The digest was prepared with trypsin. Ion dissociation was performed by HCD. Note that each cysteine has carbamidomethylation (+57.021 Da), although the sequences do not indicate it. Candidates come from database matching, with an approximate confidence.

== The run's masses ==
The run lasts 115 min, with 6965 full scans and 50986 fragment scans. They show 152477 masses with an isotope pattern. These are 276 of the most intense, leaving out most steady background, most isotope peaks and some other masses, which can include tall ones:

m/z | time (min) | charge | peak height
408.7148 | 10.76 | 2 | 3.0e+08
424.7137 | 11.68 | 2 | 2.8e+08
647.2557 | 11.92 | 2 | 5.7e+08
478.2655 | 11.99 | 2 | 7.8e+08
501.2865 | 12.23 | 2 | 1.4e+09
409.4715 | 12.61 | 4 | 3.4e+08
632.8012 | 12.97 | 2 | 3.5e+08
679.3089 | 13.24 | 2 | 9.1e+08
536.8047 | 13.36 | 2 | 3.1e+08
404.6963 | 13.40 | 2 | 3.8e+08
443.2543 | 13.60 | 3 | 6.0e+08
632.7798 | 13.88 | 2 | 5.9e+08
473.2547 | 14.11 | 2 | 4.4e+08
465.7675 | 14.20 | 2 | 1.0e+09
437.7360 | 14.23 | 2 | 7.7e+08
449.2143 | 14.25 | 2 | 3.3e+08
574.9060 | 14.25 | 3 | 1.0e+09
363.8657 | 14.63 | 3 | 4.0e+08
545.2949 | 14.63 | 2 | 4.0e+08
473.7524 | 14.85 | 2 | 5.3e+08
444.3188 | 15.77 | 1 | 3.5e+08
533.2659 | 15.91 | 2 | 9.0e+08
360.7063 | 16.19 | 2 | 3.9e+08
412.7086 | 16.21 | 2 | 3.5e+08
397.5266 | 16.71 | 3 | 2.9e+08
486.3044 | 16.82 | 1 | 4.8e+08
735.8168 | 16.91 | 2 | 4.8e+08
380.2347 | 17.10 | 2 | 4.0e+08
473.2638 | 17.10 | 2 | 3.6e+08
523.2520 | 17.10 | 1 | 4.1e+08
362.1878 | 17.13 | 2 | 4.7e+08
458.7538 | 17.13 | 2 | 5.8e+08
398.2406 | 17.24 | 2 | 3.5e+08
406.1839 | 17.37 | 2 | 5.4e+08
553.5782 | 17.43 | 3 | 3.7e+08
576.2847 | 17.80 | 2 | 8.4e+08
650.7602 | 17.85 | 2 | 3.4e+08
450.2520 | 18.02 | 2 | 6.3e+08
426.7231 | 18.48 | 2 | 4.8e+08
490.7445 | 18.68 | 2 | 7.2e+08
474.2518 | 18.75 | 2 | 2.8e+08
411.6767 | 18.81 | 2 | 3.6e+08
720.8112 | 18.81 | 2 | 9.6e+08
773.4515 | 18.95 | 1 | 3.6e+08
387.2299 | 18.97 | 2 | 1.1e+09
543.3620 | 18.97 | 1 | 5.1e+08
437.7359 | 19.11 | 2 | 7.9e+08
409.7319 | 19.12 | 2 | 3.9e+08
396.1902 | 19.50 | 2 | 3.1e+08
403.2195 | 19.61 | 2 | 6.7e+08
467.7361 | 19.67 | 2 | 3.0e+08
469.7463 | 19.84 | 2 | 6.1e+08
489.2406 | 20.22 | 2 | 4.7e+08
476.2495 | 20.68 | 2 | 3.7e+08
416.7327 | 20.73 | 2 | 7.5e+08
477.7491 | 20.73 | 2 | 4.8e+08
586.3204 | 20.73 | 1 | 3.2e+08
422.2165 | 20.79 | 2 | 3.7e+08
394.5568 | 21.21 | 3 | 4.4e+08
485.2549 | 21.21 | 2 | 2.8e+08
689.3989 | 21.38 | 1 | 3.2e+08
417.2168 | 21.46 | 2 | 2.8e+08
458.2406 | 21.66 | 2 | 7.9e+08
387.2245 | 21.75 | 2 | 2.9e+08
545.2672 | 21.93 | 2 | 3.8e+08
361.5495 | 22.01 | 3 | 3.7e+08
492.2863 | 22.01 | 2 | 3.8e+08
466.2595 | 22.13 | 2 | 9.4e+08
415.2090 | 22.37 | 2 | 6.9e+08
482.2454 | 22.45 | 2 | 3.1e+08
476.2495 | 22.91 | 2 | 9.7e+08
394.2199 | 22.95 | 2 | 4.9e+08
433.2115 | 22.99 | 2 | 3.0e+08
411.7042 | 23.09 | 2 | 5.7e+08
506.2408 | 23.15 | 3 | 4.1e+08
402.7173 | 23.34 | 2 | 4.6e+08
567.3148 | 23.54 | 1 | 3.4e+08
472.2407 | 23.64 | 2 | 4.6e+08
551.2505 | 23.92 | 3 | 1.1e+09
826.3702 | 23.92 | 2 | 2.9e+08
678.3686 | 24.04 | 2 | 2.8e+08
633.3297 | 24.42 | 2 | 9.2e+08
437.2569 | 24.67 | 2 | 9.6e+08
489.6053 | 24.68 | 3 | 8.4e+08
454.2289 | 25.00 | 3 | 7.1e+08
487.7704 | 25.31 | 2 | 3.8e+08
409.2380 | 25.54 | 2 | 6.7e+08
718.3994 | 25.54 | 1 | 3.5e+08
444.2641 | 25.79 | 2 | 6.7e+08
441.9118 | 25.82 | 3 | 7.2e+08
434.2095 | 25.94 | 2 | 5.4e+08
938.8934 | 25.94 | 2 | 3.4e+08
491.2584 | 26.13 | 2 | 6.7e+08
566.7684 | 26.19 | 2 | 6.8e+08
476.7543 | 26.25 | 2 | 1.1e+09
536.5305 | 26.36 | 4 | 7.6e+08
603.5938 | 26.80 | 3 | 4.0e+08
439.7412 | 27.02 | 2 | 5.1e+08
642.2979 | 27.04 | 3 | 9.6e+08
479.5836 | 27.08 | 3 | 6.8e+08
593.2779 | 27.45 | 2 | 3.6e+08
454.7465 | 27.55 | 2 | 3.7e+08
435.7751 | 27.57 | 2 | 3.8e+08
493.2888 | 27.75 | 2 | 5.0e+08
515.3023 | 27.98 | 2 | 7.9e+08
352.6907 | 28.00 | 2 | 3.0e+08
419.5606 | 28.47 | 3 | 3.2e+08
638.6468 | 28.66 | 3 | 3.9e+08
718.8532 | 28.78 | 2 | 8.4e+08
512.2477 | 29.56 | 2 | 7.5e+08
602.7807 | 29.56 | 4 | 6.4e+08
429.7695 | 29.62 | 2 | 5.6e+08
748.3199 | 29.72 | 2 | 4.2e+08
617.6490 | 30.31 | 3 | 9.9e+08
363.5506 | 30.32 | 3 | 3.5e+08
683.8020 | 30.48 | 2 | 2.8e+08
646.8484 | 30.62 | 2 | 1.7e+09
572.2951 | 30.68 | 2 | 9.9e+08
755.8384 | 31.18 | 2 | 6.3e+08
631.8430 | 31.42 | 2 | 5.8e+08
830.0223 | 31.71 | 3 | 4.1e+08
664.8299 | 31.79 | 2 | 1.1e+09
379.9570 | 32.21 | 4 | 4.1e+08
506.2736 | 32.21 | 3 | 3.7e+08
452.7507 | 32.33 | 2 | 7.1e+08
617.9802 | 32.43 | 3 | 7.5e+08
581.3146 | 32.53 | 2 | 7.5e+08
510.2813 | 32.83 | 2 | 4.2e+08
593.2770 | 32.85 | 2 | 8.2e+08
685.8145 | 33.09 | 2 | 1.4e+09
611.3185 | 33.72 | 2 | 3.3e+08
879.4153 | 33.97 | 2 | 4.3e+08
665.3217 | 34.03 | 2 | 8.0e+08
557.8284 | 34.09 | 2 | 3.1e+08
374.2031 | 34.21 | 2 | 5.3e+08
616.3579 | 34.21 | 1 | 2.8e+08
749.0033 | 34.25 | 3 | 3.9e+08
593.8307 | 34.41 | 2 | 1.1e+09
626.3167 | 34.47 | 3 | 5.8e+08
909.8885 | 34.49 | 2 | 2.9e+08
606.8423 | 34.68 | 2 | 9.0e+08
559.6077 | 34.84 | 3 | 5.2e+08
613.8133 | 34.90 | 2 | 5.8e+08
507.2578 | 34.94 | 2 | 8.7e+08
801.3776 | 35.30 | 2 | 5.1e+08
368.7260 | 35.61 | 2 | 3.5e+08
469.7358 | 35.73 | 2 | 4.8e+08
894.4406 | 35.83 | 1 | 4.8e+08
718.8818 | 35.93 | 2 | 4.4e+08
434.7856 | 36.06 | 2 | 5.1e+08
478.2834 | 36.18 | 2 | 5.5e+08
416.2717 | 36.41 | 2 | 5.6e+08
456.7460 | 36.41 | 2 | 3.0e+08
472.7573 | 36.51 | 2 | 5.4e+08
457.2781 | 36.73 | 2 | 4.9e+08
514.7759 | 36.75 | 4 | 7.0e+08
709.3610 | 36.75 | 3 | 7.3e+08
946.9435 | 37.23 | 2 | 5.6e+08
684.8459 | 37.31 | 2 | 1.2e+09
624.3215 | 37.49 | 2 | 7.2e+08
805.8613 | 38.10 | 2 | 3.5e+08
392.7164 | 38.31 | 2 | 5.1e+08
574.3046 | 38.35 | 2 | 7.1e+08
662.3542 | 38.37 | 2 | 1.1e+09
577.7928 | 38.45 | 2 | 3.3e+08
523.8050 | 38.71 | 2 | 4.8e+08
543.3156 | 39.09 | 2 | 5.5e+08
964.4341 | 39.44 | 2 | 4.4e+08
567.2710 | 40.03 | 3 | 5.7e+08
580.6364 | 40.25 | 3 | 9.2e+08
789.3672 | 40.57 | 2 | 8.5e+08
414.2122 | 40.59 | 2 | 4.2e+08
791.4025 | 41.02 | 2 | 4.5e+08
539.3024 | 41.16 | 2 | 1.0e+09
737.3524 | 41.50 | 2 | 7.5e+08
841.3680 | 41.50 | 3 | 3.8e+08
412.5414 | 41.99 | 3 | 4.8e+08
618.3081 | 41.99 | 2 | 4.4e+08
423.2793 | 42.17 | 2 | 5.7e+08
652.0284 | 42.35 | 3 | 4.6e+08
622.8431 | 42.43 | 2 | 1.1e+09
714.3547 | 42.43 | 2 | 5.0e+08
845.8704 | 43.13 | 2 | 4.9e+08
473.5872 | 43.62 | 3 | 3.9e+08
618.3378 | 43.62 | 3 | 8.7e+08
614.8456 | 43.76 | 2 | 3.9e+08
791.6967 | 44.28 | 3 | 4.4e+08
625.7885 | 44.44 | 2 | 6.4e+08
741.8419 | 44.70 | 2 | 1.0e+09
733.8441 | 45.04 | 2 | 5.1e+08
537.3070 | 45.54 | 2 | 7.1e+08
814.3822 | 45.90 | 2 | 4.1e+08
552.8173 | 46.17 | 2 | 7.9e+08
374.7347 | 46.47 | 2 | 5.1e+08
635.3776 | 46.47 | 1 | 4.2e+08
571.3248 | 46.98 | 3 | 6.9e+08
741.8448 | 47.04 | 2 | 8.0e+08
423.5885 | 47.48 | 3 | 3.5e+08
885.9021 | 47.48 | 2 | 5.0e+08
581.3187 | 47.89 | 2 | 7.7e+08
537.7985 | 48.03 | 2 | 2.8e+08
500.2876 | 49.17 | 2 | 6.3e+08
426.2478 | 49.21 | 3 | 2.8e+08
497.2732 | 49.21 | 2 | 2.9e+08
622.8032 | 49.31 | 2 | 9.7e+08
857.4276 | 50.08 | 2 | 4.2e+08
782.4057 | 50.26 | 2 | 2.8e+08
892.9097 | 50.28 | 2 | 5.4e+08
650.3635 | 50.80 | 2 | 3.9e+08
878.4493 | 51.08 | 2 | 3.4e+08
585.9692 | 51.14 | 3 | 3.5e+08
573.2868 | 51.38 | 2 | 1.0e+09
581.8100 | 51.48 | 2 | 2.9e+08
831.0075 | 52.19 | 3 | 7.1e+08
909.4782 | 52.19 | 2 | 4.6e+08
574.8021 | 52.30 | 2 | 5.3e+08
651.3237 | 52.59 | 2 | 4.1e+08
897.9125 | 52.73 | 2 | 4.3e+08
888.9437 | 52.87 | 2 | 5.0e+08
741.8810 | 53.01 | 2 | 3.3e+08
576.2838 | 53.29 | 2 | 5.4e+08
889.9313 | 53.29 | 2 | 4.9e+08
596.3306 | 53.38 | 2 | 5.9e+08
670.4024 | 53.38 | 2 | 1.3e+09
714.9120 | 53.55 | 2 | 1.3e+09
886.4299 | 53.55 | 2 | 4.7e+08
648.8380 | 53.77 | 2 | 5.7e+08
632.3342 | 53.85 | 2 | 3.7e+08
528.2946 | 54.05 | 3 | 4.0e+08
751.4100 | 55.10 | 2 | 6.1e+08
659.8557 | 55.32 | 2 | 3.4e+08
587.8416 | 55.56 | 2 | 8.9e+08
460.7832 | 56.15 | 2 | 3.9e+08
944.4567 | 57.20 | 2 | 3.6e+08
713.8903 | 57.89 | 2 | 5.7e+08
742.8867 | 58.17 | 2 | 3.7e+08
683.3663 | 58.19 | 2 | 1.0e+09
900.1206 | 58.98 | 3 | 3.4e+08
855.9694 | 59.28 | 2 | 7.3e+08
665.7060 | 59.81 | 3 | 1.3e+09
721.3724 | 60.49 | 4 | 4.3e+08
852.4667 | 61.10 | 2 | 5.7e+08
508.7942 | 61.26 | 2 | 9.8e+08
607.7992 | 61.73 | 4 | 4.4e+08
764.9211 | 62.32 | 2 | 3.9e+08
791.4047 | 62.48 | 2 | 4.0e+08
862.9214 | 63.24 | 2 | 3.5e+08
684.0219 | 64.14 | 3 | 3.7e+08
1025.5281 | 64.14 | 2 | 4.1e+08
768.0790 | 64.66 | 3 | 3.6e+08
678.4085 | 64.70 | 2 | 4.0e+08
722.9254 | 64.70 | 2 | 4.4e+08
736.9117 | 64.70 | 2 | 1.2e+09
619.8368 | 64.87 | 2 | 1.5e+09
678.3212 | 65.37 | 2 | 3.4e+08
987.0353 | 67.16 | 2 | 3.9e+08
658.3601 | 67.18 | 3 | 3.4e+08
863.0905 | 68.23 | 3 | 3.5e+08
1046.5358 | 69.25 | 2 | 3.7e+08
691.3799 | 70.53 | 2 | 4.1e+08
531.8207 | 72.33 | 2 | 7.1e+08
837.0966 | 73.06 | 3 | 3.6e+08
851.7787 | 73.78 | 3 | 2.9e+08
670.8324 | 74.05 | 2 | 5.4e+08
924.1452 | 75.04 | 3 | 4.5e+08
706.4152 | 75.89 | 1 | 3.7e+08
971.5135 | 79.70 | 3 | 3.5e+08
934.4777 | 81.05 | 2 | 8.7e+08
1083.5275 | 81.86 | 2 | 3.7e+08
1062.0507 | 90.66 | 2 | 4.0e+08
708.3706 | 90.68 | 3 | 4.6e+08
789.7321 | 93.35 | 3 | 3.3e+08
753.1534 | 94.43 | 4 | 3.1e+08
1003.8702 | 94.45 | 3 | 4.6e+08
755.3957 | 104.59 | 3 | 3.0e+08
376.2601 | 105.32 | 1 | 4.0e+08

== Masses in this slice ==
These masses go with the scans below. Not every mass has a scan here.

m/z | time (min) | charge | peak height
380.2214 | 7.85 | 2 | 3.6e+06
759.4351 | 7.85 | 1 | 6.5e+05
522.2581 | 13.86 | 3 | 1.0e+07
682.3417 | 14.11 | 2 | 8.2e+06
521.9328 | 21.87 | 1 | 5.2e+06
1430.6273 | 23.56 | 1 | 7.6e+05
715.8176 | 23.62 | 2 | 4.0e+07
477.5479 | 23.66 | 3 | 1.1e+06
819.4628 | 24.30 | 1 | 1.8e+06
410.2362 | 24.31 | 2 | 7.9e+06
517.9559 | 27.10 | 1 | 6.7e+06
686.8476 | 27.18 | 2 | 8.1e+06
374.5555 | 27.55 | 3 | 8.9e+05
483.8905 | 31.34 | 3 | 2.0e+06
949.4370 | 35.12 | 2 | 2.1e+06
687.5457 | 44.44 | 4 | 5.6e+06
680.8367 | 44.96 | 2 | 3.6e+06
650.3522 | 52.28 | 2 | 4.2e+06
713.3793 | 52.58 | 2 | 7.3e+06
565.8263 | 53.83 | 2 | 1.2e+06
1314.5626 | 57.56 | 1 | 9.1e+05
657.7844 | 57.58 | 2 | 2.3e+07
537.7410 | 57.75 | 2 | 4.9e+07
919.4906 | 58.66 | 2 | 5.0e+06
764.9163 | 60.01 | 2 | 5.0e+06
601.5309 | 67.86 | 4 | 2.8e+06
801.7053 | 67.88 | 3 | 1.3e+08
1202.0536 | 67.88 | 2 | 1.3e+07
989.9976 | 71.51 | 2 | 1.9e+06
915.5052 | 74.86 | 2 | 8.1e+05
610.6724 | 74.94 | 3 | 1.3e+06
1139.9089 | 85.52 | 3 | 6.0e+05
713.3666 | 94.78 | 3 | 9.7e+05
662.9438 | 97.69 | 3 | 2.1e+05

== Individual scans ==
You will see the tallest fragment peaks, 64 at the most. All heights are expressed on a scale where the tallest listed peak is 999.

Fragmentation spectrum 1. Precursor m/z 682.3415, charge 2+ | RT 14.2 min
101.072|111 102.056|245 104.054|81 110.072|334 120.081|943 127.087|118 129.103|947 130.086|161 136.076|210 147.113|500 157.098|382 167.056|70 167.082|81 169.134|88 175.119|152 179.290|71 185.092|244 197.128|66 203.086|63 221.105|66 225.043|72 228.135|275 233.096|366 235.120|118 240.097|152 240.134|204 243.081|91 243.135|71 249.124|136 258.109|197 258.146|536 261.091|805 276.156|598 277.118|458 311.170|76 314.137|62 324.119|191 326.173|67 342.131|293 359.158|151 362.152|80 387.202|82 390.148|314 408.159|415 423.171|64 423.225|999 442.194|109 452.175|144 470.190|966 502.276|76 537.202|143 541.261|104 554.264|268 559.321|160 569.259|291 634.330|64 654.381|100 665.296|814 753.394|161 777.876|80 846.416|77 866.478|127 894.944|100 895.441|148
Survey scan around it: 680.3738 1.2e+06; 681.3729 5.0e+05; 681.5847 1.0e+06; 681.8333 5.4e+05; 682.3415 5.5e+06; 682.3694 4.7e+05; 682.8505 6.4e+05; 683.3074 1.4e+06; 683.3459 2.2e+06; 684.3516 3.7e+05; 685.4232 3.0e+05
Likeliest peptide: unassigned

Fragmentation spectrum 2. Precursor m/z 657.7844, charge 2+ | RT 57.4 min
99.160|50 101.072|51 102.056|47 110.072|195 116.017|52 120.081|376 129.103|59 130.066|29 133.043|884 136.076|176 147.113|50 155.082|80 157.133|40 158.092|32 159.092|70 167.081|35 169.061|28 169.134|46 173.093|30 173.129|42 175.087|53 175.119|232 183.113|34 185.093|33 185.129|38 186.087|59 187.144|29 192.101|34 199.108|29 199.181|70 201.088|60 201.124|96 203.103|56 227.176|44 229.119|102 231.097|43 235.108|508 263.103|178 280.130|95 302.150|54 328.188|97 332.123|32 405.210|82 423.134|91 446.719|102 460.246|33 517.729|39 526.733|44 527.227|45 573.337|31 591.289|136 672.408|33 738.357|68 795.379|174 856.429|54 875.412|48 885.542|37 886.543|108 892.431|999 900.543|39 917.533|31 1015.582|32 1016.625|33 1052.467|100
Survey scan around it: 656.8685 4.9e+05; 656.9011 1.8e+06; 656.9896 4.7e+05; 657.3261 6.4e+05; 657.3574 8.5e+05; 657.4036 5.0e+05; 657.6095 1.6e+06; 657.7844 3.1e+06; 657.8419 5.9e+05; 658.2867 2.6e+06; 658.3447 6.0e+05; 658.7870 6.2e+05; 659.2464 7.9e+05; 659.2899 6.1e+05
Likeliest peptide: DFCPGFWTER [very high]
Assigned peaks: y7 at 892.431, immonium C(cam) at 133.043, a2 at 235.108, immonium F at 120.081, y1 at 175.119, b2 at 263.103, y6 at 795.379, y4 at 591.289, y7++ at 446.719, y8 at 1052.467, b3 at 423.134, y3 at 405.210, internal PG at 155.082, immonium W at 159.092, y5 at 738.357, internal TE-CO at 203.103, internal PGF at 302.150, y7-NH3 at 875.412, immonium E at 102.056, y8++ at 526.733, internal TE at 231.097, y8-H2O++ at 517.729, y1-NH3 at 158.092

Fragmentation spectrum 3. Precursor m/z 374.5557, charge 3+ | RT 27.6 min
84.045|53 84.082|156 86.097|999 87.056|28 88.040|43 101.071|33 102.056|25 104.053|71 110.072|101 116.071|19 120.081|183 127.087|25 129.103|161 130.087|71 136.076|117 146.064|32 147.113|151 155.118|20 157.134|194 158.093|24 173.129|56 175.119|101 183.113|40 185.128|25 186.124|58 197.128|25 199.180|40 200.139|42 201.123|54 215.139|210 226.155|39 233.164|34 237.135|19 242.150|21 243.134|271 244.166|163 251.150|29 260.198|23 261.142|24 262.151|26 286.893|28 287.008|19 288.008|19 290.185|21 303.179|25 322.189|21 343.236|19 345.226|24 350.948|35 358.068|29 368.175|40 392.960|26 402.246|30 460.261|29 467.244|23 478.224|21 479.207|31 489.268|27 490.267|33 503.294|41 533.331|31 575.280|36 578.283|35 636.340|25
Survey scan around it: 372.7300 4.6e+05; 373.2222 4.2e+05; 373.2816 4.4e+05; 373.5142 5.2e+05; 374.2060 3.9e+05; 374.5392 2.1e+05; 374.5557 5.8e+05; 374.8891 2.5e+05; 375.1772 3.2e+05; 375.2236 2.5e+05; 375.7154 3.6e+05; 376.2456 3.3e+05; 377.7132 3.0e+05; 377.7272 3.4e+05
Likeliest peptide: ALQVMHVVPK [very high]
Assigned peaks: immonium L/I at 86.097, a2 at 157.134, y2 at 244.166, y1-H2O at 129.103, immonium K-NH3 at 84.082, y1 at 147.113, immonium H at 110.072, y1-NH3 at 130.087, immonium M at 104.053, immonium Q-NH3 at 84.045, internal VMH at 368.175, y2-H2O at 226.155, immonium Q at 101.071, b2 at 185.128, internal VP at 197.128, internal VMHV at 467.244, internal LQ at 242.150, y5++ at 290.185, y3 at 343.236, internal HV at 237.135

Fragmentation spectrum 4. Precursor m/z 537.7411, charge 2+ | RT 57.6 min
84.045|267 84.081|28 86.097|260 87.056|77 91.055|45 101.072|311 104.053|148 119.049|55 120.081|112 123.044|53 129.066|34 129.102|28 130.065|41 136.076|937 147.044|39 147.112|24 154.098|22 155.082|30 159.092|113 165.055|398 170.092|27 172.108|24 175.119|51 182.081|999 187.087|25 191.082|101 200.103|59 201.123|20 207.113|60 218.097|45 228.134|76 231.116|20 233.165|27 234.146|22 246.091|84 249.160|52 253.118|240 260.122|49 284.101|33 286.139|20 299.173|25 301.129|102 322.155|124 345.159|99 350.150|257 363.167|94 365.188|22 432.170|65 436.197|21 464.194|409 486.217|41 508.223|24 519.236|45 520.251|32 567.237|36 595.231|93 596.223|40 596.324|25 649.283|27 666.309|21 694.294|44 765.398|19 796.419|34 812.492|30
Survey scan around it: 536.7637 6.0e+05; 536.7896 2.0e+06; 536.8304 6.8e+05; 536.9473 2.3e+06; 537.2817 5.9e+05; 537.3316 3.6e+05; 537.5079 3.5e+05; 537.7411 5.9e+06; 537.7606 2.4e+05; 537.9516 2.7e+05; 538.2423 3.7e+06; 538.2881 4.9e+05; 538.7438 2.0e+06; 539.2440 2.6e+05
Likeliest peptide: no confident match

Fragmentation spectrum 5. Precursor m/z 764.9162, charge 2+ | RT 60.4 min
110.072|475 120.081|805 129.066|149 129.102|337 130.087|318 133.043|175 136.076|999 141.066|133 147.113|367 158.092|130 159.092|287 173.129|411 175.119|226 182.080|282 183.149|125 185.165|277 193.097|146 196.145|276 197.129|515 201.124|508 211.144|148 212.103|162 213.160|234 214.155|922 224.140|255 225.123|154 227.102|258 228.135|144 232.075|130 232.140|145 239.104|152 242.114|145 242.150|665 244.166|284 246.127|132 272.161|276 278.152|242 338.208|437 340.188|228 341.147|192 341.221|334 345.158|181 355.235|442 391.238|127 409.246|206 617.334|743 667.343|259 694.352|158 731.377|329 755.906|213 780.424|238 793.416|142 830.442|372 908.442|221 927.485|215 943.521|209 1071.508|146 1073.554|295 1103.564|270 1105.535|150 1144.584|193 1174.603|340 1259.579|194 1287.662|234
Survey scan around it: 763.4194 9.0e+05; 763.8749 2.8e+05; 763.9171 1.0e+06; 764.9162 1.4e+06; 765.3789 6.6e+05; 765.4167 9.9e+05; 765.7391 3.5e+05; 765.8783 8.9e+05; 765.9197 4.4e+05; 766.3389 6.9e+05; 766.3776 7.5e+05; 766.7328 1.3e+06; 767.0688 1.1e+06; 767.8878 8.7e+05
Likeliest peptide: QLLACIVNPEIMK [very high]
Assigned peaks: a2 at 214.155, y5 at 617.334, b2 at 242.150, b3 at 355.235, b3-NH3 at 338.208, y7 at 830.442, y1 at 147.113, y10 at 1174.603, y1-H2O at 129.102, y6 at 731.377, y1-NH3 at 130.087, y9 at 1103.564, b2-H2O at 224.140, y2 at 278.152, internal PEI at 340.188, precursor-H2O++ at 755.906, y8 at 943.521, b4-NH3 at 409.246, internal NPE at 341.147, internal LAC at 345.158, immonium C(cam) at 133.043, b2-NH3 at 225.123, y3 at 391.238

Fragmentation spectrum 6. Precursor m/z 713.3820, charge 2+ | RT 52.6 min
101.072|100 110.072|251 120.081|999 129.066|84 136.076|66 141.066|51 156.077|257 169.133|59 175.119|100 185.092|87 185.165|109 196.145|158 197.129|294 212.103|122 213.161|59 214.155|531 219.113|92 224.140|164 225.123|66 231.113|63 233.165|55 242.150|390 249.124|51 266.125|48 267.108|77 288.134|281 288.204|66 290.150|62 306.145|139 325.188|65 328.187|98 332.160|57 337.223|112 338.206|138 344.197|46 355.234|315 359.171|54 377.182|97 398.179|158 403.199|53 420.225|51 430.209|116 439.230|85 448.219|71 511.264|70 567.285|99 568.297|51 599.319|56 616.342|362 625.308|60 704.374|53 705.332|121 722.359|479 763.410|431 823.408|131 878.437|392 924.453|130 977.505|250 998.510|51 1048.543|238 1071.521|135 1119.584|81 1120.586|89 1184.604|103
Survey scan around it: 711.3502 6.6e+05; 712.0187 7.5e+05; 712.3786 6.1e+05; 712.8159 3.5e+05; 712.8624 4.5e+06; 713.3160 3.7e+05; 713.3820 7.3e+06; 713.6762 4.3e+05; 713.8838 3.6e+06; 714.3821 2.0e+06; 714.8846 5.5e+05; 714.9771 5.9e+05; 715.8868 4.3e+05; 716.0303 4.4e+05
Likeliest peptide: unidentified
Seems to contain ions of: GTFAAVDFPSGSLR, 2+, precursor 712.86. Ions: y1 at 175.119, y2 at 288.204, b3 at 306.145, b4 at 377.182, b5 at 448.219, y6 at 616.342, y7 at 763.410, y8 at 878.437, y9 at 977.505, y10 at 1048.543, y11 at 1119.584

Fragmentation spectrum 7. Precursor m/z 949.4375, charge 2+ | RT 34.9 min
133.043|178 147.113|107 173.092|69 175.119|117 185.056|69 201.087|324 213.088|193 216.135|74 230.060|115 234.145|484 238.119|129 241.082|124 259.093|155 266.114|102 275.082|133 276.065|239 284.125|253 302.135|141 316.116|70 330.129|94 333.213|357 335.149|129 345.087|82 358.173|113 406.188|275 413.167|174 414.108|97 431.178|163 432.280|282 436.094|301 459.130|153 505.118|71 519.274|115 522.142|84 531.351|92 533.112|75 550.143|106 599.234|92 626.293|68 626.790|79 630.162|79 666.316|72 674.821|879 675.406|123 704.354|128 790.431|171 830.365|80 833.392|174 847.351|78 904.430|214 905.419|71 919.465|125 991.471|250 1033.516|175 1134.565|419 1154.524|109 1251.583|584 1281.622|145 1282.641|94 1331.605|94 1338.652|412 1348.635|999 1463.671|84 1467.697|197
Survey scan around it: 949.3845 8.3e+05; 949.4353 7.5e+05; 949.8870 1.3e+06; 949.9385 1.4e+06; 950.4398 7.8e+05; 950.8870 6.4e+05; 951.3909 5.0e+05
Likeliest peptide: ETAEEGFTNEDGSVVVSK [very high]
Assigned peaks: y2 at 234.145, y11 at 1134.565, y13 at 1338.652, y3 at 333.213, y4 at 432.280, b3-H2O at 284.125, y14 at 1467.697, b2-H2O at 213.088, y10 at 1033.516, b4-H2O at 413.167, y8 at 790.431, b4 at 431.178, y12 at 1281.622, b3 at 302.135, y9 at 919.465, y7 at 675.406, y1 at 147.113, internal AEE at 330.129, y5 at 531.351, b6-H2O at 599.234, b8-H2O at 847.351, y2-H2O at 216.135, internal EEG at 316.116
Apparently also in the isolation window: CDCNPPYSAENAIACR, 2+, precursor 949.39. Ions: y1 at 175.119, b2 at 276.065, y2 at 335.149, y3 at 406.188, b3 at 436.094, y4 at 519.274, b4 at 550.143, y6 at 704.354, y7 at 833.392, y8 at 904.430, y10 at 1154.524, y11 at 1251.583, y12 at 1348.635

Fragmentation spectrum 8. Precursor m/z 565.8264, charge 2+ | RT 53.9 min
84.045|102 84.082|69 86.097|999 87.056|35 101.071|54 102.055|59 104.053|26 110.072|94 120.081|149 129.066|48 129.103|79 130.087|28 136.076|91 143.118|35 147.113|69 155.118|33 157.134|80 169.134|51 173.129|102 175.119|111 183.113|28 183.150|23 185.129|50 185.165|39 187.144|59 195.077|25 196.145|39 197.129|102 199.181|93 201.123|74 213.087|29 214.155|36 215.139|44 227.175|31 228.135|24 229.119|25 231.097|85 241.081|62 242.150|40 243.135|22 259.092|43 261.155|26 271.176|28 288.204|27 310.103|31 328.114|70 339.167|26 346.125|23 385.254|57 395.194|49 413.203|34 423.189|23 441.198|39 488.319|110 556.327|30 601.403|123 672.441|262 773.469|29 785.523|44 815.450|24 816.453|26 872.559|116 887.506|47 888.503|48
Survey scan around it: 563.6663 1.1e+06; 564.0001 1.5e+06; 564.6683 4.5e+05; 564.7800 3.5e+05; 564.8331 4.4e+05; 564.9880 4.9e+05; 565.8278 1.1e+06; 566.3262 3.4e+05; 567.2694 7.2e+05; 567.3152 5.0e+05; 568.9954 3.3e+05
Likeliest peptide: EESIALSILR [very high]
Assigned peaks: immonium L/I at 86.097, y6 at 672.441, y5 at 601.403, y8 at 872.559, y1 at 175.119, y4 at 488.319, immonium E-H2O at 84.045, internal SI-CO at 173.129, internal IL-CO at 199.181, a2 at 231.097, internal IA-CO at 157.134, internal SI at 201.123, b3-H2O at 328.114, b2-H2O at 241.081, a1 at 102.055, internal IA at 185.129, y7 at 785.523, b2 at 259.092, b4-H2O at 441.198, internal IL at 227.175, internal SI-H2O at 183.113, y2-NH3 at 271.176, y2 at 288.204, b3 at 346.125

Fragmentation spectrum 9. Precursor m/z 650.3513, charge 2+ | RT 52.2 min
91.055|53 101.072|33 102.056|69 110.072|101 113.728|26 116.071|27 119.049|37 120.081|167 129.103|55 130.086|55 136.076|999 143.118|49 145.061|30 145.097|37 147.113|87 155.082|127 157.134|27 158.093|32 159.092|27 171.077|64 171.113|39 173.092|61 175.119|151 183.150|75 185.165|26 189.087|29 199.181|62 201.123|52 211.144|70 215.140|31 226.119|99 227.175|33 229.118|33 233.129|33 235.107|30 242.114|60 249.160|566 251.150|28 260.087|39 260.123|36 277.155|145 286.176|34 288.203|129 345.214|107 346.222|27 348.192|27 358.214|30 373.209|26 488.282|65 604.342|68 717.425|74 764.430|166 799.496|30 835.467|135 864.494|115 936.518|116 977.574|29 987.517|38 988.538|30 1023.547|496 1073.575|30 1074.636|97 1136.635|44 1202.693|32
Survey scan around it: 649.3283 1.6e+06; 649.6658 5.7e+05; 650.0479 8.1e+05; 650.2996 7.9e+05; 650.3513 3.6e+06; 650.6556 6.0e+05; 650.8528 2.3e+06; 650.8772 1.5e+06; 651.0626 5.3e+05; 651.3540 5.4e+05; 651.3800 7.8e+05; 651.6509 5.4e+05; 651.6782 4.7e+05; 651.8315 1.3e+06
Likeliest peptide: YLSTALYAELR [very high]
Assigned peaks: immonium Y at 136.076, a2 at 249.160, y9 at 1023.547, y6 at 764.430, y1 at 175.119, b2 at 277.155, y7 at 835.467, y2 at 288.203, internal TA-H2O at 155.082, y8 at 936.518, immonium E at 102.056, y4 at 488.282, internal ST-H2O at 171.077, internal TA at 173.092, internal STA-H2O at 242.114, internal LS at 201.123, y10 at 1136.635, internal TA-CO at 145.097, internal STA at 260.123, internal TAL at 286.176, y1-NH3 at 158.093, internal YA at 235.107, internal ST at 189.087, internal ALY at 348.192, internal LSTA at 373.209

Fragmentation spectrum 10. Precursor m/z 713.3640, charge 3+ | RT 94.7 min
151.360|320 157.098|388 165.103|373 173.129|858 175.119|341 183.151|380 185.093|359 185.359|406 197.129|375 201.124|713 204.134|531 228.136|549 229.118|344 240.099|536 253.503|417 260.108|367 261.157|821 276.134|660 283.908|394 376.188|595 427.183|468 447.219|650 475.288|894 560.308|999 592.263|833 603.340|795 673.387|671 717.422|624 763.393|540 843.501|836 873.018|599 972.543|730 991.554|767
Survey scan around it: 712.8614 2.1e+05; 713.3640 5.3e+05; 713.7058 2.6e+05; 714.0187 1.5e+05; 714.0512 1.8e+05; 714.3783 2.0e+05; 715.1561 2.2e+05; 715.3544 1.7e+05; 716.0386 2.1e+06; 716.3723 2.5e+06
Likeliest peptide: no reliable match

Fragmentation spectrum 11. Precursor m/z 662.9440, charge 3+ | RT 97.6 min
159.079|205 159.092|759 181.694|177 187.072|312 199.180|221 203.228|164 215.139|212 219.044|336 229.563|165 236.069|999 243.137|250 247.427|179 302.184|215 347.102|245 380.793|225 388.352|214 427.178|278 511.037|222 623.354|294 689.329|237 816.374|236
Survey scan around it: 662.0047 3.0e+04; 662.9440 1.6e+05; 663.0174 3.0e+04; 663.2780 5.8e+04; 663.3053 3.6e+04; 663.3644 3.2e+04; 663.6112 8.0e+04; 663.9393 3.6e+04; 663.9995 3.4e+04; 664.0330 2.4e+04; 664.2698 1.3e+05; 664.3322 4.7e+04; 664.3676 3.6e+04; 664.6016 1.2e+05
Likeliest peptide: IETDVEEWFADVMGECG [low]
Assigned peaks: y2 at 236.069, immonium W at 159.092, internal AD at 187.072, b2 at 243.137, y3-H2O at 347.102, b7 at 816.374, a2 at 215.139

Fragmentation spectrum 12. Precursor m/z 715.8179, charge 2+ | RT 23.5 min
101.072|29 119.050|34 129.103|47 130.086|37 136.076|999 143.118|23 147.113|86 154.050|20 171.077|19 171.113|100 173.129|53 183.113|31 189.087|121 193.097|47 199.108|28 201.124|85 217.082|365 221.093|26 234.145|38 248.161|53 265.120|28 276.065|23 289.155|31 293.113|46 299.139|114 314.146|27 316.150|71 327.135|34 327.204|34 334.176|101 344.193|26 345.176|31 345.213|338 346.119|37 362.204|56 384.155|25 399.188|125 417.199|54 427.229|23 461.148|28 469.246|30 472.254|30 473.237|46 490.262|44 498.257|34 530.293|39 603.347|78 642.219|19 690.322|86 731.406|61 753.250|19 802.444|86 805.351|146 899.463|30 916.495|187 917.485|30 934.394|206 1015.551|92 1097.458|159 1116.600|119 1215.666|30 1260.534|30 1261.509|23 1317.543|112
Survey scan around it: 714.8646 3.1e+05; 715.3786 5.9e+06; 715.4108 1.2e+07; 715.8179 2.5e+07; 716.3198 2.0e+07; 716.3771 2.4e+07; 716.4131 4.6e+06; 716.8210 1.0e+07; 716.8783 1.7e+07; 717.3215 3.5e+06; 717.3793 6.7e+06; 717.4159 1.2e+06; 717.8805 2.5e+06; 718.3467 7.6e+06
Likeliest peptide: IGYYEDCGQPTK [very high]
Assigned peaks: immonium Y at 136.076, y3 at 345.213, y8 at 934.394, y9 at 1097.458, y7 at 805.351, internal YY-CO at 299.139, y11 at 1317.543, b3 at 334.176, b2 at 171.113, y6 at 690.322, y1 at 147.113, y2 at 248.161, y1-H2O at 129.103, internal GY-CO at 193.097, internal YE at 293.113, y5 at 530.293, y1-NH3 at 130.086, internal CGQ at 346.119, y3-H2O at 327.204, internal YY at 327.135, immonium Q at 101.072, internal PT at 199.108, internal YE-CO at 265.120, internal DCGQ at 461.148, internal GY at 221.093, internal GYY at 384.155, internal DC at 276.065, a2 at 143.118
Apparently also in the isolation window: SEVTVNAQLQQSK, 2+, precursor 716.38. Ions: b2 at 217.082, y2 at 234.145, b3 at 316.150, y3 at 362.204, b4 at 417.199, y4 at 490.262, y5 at 603.347, y6 at 731.406, y7 at 802.444, y9 at 1015.551, y10 at 1116.600, y11 at 1215.666

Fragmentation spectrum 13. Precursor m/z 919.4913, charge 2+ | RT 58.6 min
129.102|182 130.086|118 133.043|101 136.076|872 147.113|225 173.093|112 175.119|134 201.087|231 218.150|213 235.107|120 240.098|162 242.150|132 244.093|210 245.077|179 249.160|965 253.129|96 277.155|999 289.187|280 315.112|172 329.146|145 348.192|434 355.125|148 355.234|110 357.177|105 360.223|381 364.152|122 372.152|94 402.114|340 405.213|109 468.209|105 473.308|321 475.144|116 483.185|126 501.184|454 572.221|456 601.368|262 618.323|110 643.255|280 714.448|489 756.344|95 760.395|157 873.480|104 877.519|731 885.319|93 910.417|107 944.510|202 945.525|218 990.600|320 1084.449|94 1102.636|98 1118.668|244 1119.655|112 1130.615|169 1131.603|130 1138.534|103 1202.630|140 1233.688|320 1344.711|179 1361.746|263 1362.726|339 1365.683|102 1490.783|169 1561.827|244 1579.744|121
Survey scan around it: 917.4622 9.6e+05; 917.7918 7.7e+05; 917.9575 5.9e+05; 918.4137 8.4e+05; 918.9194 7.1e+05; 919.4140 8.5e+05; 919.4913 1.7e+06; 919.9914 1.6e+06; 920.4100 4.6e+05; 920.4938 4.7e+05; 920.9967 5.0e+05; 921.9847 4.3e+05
Likeliest peptide: LYAEQDQLYLQLAAAK [very high]
Assigned peaks: b2 at 277.155, a2 at 249.160, immonium Y at 136.076, y8 at 877.519, y7 at 714.448, b3 at 348.192, y4 at 360.223, y5 at 473.308, y9 at 990.600, y11 at 1233.688, y3 at 289.187, y12 at 1361.746, y6 at 601.368, y14 at 1561.827, y10 at 1118.668, internal AE at 201.087, y1 at 147.113, y2 at 218.150, internal QD at 244.093, y1-H2O at 129.102, y12-NH3 at 1344.711, y13 at 1490.783, internal AEQ at 329.146, internal QL at 242.150, internal YAE at 364.152, internal YA at 235.107, y1-NH3 at 130.086, internal AE-CO at 173.093, internal LQL at 355.234, internal QLY at 405.213, internal DQL at 357.177, b11 at 1365.683, internal QDQ at 372.152

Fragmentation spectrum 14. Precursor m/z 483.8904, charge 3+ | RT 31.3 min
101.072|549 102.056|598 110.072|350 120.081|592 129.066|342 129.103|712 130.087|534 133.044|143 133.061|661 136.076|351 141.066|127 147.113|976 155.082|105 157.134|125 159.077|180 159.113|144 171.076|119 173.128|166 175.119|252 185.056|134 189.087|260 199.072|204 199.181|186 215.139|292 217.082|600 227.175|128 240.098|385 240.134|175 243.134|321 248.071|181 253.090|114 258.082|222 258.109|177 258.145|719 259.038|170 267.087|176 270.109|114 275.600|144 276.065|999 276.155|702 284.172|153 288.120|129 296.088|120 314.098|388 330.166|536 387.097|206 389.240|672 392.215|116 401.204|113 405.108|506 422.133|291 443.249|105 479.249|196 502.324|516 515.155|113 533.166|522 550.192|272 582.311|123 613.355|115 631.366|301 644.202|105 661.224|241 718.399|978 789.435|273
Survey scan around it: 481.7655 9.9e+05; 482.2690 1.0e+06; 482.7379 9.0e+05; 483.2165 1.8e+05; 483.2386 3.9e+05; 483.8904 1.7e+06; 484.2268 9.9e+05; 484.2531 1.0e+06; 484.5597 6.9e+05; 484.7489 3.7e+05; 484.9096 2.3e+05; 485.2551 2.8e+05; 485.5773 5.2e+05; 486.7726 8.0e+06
Likeliest peptide: DCEQQASEIIEK [very high]
Assigned peaks: b2 at 276.065, y6 at 718.399, y1 at 147.113, y2-H2O at 258.145, y1-H2O at 129.103, y2 at 276.155, y3 at 389.240, internal SE at 217.082, immonium E at 102.056, immonium Q at 101.072, internal SEI at 330.166, y1-NH3 at 130.087, b4 at 533.166, y4 at 502.324, b3 at 405.108, internal EQ-H2O at 240.098, internal EI at 243.134, y5 at 631.366, internal EI-CO at 215.139, y7 at 789.435, internal SE-CO at 189.087, b5 at 661.224, b3-H2O at 387.097, internal SE-H2O at 199.072, internal II-CO at 199.181, a2 at 248.071, internal AS at 159.077, internal EQ at 258.109, immonium C(cam) at 133.044, internal ASE at 288.120, internal II at 227.175, internal AS-H2O at 141.066, y5-H2O at 613.355, internal ASE-H2O at 270.109, b4-H2O at 515.155, internal ASEI at 401.204, b5-NH3 at 644.202, internal SEII at 443.249

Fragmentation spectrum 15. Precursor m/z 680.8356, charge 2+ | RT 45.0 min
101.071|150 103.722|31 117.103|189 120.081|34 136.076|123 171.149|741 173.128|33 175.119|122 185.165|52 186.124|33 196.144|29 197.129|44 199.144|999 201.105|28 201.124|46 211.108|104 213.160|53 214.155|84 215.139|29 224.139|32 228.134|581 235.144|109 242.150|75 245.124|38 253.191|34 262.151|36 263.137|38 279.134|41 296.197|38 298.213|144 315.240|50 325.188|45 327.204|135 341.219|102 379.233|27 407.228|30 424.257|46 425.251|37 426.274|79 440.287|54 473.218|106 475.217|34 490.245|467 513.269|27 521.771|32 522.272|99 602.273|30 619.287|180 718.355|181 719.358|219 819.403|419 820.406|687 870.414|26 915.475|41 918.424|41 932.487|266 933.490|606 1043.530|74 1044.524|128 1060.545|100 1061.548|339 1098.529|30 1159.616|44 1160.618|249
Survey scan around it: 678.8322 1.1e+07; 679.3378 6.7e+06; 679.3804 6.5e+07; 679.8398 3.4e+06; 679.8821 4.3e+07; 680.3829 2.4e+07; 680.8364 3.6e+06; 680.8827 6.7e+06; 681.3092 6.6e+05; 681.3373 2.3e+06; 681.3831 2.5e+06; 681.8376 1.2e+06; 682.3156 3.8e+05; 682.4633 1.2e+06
Likeliest peptide: YVEVDFSSVTSK [low]
Assigned peaks: immonium Y at 136.076, a2 at 235.144, b2-H2O at 245.124, b2 at 263.137, immonium F at 120.081, y10 at 1098.529, y8 at 870.414
Apparently also in the isolation window: VVVQLTVEPMSR, 2+, precursor 679.38. Ions: y1 at 175.119, b2 at 199.144, y2 at 262.151, b3 at 298.213, b4 at 426.274, y4 at 490.245, y5 at 619.287, y6 at 718.355, y7 at 819.403, y8 at 932.487, y9 at 1060.545, y10 at 1159.616

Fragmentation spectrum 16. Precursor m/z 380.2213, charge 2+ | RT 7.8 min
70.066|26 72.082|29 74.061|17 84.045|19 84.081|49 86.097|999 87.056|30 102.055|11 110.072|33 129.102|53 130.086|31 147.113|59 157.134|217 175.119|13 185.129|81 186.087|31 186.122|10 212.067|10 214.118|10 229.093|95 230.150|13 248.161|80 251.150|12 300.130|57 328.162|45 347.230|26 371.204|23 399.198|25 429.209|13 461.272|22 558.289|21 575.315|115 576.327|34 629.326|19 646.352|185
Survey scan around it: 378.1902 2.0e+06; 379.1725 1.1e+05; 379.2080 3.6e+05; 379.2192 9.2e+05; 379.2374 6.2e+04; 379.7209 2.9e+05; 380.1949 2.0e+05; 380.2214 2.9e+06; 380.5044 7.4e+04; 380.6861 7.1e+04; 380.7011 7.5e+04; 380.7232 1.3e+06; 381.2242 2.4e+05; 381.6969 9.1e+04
Likeliest peptide: LANNVTK [very high]
Assigned peaks: immonium L/I at 86.097, a2 at 157.134, y6 at 646.352, y5 at 575.315, internal NN at 229.093, b2 at 185.129, y2 at 248.161, y1 at 147.113, internal ANN at 300.130, y1-H2O at 129.102, immonium K-NH3 at 84.081, internal NNV at 328.162, internal AN at 186.087, y1-NH3 at 130.086, immonium N at 87.056, immonium V at 72.082, y3 at 347.230, internal ANNV at 399.198, y4 at 461.272, y5-NH3 at 558.289, y6-NH3 at 629.326, immonium T at 74.061, y2-H2O at 230.150, internal NNVT at 429.209, internal NV at 214.118

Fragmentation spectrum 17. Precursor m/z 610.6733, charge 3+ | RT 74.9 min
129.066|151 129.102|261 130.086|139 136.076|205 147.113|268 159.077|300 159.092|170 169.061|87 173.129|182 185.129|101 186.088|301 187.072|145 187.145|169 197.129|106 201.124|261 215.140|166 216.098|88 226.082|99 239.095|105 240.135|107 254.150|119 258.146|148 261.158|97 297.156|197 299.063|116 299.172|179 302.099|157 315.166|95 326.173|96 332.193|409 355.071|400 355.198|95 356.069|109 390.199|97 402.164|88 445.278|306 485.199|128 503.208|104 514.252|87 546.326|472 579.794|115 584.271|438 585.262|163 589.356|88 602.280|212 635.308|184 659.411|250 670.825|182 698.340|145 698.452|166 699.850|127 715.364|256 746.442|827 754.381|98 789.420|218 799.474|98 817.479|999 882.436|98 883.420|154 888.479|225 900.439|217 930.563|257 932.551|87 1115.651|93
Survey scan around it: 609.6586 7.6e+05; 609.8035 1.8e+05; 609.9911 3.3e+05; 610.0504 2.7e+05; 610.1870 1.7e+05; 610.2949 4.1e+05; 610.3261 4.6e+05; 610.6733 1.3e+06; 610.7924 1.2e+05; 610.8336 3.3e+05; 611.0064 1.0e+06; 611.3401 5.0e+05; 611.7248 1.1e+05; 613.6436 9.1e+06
Likeliest peptide: TGENTVIGQIASLTLGQK [very high]
Assigned peaks: y8 at 817.479, y7 at 746.442, y5 at 546.326, b6-H2O at 584.271, y3 at 332.193, y4 at 445.278, internal GQ at 186.088, b2 at 159.077, y1 at 147.113, internal TV at 201.124, y1-H2O at 129.102, y9 at 930.563, b7 at 715.364, y6 at 659.411, b9 at 900.439, b6 at 602.280, internal TV-CO at 173.129, internal IGQ at 299.172, internal LT-CO at 187.145, internal LT at 215.140, b9-NH3 at 883.420, y2-NH3 at 258.146, internal GE at 187.072, b7-NH3 at 698.340, y1-NH3 at 130.086, b5-H2O at 485.199, internal LT-H2O at 197.129, b5 at 503.208, internal IA at 185.129, b9-H2O at 882.436, b8-H2O at 754.381, y8-H2O at 799.474, y3-NH3 at 315.166, y11 at 1115.651, b4 at 402.164, internal NT at 216.098, internal GE-H2O at 169.061

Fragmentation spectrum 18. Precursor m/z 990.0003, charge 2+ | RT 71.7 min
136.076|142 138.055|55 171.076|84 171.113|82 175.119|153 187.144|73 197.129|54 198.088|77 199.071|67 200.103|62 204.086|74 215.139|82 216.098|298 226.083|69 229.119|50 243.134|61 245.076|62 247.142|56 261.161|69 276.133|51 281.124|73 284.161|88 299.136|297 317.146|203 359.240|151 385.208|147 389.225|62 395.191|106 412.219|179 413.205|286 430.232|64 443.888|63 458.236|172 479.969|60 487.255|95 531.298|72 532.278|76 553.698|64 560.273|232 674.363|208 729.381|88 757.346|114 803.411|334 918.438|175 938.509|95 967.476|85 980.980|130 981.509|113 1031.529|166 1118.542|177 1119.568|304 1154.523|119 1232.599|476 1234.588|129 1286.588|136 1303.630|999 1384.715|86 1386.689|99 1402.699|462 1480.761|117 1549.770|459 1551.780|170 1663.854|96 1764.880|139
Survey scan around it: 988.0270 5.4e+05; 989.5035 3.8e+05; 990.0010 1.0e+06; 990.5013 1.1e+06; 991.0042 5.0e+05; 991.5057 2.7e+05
Likeliest peptide: QSTLFVANSIDEWEAIR [very high]
Assigned peaks: y11 at 1303.630, y10 at 1232.599, y12 at 1402.699, y13 at 1549.770, y6 at 803.411, b2 at 216.098, b3-H2O at 299.136, b4-NH3 at 413.205, b5-NH3 at 560.273, y5 at 674.363, b3 at 317.146, b4-H2O at 412.219, y9 at 1118.542, y7 at 918.438, y8 at 1031.529, y1 at 175.119, y3 at 359.240, y11-NH3 at 1286.588, precursor-H2O++ at 980.980, internal TL at 215.139, internal VA at 171.113, b2-H2O at 198.088, internal TL-CO at 187.144, internal LF at 261.161, b2-NH3 at 199.071, b4 at 430.232, internal DE at 245.076, internal TL-H2O at 197.129, internal ID at 229.119

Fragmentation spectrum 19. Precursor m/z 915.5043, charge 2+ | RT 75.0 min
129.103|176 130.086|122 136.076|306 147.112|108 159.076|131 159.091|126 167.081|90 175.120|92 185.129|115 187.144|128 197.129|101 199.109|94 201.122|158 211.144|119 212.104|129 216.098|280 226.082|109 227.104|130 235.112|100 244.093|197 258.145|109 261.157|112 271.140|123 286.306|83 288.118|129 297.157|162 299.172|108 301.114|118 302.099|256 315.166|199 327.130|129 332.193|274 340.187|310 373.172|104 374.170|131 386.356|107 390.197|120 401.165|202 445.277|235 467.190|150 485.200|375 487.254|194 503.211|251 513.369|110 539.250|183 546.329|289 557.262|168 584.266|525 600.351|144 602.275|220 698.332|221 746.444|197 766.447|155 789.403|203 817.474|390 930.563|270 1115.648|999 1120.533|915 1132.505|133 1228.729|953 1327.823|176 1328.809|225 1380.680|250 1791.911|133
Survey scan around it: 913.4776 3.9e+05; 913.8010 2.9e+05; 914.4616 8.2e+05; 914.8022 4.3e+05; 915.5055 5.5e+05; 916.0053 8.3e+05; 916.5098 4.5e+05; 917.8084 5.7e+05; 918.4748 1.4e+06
Same neutral mass as scan 17, at another charge and at about the same time. Shared peaks include that scan's y1, y3, y4, y5, y7, y8, y9 and y11.
Likeliest peptide: TGENTVIGQIASLTLGQK [very high]
Assigned peaks: y11 at 1115.648, y12 at 1228.729, b6-H2O at 584.266, y8 at 817.474, b5-H2O at 485.200, y5 at 546.329, internal NT at 216.098, y3 at 332.193, y9 at 930.563, b5 at 503.211, y4 at 445.277, b7-NH3 at 698.332, b6 at 602.275, y3-NH3 at 315.166, y7 at 746.444, internal EN at 244.093, y1-H2O at 129.103, internal TV at 201.122, b2 at 159.076, b3 at 288.118, y1-NH3 at 130.086, internal GEN at 301.114, internal IA at 185.129, y2-NH3 at 258.145, internal EN-H2O at 226.082, internal IGQ at 299.172, y1 at 147.112

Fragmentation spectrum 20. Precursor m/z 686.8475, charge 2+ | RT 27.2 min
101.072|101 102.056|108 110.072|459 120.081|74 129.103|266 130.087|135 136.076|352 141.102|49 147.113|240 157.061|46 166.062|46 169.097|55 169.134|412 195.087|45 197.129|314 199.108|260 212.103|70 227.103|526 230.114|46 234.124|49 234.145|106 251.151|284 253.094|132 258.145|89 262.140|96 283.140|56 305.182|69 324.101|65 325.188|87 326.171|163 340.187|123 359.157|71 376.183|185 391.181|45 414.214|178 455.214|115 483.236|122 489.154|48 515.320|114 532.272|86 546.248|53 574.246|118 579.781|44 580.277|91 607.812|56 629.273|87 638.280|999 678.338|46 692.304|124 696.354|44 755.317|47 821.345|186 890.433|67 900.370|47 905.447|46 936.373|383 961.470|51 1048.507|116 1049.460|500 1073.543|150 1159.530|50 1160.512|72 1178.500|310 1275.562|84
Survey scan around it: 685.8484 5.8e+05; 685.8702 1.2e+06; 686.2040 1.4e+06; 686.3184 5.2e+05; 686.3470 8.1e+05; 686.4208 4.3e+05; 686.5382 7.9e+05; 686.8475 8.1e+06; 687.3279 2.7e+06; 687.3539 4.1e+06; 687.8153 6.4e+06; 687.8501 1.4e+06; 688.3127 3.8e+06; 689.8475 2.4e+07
Likeliest peptide: PVQSAGHFSEVSK [very high]
Assigned peaks: immonium H at 110.072, a2 at 169.134, b2 at 197.129, y1-H2O at 129.103, y1 at 147.113, y1-NH3 at 130.087, y10 at 1048.507, immonium E at 102.056, y2 at 234.145, immonium Q at 101.072, y11-NH3++ at 580.277, b3 at 325.188, immonium F at 120.081, y8 at 890.433, y9 at 961.470, y11-NH3 at 1159.530, precursor-NH3++ at 678.338, y11-H2O++ at 579.781, y6 at 696.354

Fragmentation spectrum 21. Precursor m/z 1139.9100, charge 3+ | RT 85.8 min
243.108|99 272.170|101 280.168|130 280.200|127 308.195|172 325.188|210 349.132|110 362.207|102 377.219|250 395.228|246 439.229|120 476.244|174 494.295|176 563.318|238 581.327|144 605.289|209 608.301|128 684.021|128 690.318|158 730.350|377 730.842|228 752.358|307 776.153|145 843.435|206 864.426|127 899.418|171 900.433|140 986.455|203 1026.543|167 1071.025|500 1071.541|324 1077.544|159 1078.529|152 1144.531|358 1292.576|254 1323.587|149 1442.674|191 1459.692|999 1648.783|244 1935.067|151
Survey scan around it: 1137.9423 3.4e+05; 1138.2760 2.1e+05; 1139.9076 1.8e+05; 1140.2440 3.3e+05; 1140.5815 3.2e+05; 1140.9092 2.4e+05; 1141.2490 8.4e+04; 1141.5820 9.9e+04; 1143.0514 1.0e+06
Likeliest peptide: SIPVQNYQISFPPLSVSTPAFGTSFFENSQK [high]
Assigned peaks: y13 at 1459.692, y20++ at 1071.025, y13++ at 730.350, y10 at 1144.531, y6 at 752.358, internal PPLS at 395.228, internal PVQ at 325.188, y5 at 605.289, y8 at 986.455, y13-NH3 at 1442.674, internal PPLSV at 494.295, y4 at 476.244, internal PPL at 308.195, y7 at 899.418, b9-NH3 at 1026.543, internal PPLSVS at 581.327, b3-H2O at 280.168, internal PVQN at 439.229, y3 at 362.207, internal QN at 243.108

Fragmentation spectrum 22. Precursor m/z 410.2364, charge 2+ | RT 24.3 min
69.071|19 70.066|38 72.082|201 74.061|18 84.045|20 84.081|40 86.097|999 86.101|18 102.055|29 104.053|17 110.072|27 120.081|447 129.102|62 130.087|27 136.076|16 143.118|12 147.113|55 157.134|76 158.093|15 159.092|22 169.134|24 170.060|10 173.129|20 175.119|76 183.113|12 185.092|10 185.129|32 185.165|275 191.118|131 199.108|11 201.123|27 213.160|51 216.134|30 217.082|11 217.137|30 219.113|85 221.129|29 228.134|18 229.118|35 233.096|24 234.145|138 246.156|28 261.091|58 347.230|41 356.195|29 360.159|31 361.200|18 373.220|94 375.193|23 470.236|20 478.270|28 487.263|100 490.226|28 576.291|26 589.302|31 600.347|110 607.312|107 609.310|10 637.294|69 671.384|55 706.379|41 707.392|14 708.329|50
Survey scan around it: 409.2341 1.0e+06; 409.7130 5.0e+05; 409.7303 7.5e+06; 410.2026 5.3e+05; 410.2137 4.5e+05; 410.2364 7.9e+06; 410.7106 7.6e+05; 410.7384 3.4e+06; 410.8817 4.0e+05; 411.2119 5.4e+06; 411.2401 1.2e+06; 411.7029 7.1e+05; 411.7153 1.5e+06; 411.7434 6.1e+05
Likeliest peptide: LVEMISK [very high]
Assigned peaks: immonium L/I at 86.097, a2 at 185.165, immonium V at 72.082, y2 at 234.145, y5 at 607.312, y1-H2O at 129.102, internal EM at 261.091, y1 at 147.113, b2 at 213.160, y6 at 706.379, y3 at 347.230, immonium K-NH3 at 84.081, internal VE at 229.118, y5-H2O at 589.302, internal VEM at 360.159, y2-H2O at 216.134, immonium E at 102.055, y4 at 478.270, internal IS at 201.123, y1-NH3 at 130.087, internal EM-CO at 233.096, immonium E-H2O at 84.045, internal IS-CO at 173.129, immonium M at 104.053, internal IS-H2O at 183.113

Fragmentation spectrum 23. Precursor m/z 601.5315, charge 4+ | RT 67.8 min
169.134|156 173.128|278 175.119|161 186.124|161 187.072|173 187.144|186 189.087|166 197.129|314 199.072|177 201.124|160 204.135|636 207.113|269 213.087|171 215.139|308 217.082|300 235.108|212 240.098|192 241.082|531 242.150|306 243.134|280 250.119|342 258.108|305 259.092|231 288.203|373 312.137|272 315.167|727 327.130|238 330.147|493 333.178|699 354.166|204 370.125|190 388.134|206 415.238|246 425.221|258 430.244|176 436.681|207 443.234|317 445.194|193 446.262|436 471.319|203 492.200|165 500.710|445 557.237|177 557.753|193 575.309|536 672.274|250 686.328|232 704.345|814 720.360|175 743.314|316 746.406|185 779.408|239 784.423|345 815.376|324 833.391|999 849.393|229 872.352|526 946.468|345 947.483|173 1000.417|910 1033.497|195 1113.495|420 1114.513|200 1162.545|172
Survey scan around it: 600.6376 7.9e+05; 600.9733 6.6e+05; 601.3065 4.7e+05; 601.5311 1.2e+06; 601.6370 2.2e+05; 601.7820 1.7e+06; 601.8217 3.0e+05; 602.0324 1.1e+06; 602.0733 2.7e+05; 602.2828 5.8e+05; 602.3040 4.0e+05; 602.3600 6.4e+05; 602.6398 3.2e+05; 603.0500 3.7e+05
Likeliest peptide: NYQHEAEQLQESLEEEIEGK [very high]
Assigned peaks: y7 at 833.391, b8 at 1000.417, y6 at 704.345, y3-H2O at 315.167, y3 at 333.178, y2 at 204.135, y5 at 575.309, internal EE-H2O at 241.082, b7 at 872.352, b8++ at 500.710, y4 at 446.262, b9 at 1113.495, y8 at 946.468, a2 at 250.119, y7-H2O at 815.376, b6 at 743.314, internal LE-CO at 215.139, internal QL at 242.150, internal EQ at 258.108, internal ES at 217.082, internal LE at 243.134, internal SL-CO at 173.128, b5 at 672.274, y6-H2O at 686.328, internal EE at 259.092, b7++ at 436.681, internal EEE at 388.134, y9 at 1033.497, internal EQ-H2O at 240.098, internal EEE-H2O at 370.125, internal ES-H2O at 199.072, internal EG at 187.072, y10 at 1162.545, internal ES-CO at 189.087, b8-NH3++ at 492.200, y2-H2O at 186.124, internal SL at 201.124

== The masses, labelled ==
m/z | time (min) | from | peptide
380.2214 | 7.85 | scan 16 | LANNVTK
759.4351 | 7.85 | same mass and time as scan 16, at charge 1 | LANNVTK
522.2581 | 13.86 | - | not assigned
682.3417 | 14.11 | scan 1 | not assigned
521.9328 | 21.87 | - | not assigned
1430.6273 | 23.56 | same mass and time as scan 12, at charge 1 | IGYYEDCGQPTK
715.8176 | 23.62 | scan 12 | IGYYEDCGQPTK
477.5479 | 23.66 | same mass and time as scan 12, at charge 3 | IGYYEDCGQPTK
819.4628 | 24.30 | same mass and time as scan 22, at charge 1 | LVEMISK
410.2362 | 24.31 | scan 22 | LVEMISK
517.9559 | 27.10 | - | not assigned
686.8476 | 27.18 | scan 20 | PVQSAGHFSEVSK
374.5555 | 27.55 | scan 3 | ALQVMHVVPK
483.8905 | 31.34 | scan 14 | DCEQQASEIIEK
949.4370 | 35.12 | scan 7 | ETAEEGFTNEDGSVVVSK
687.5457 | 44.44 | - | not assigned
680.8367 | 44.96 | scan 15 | YVEVDFSSVTSK (only a guess)
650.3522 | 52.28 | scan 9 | YLSTALYAELR
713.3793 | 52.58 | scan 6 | not assigned
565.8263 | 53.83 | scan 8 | EESIALSILR
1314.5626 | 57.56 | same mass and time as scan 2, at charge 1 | DFCPGFWTER
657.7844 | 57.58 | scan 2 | DFCPGFWTER
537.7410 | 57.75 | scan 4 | not assigned
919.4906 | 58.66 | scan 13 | LYAEQDQLYLQLAAAK
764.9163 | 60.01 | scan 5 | QLLACIVNPEIMK
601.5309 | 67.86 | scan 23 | NYQHEAEQLQESLEEEIEGK
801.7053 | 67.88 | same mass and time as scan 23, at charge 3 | NYQHEAEQLQESLEEEIEGK
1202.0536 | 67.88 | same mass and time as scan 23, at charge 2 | NYQHEAEQLQESLEEEIEGK
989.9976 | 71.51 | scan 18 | QSTLFVANSIDEWEAIR
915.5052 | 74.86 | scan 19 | TGENTVIGQIASLTLGQK
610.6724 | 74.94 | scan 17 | TGENTVIGQIASLTLGQK
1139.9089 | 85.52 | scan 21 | SIPVQNYQISFPPLSVSTPAFGTSFFENSQK
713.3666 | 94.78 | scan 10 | not assigned
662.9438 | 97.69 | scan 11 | IETDVEEWFADVMGECG (uncertain)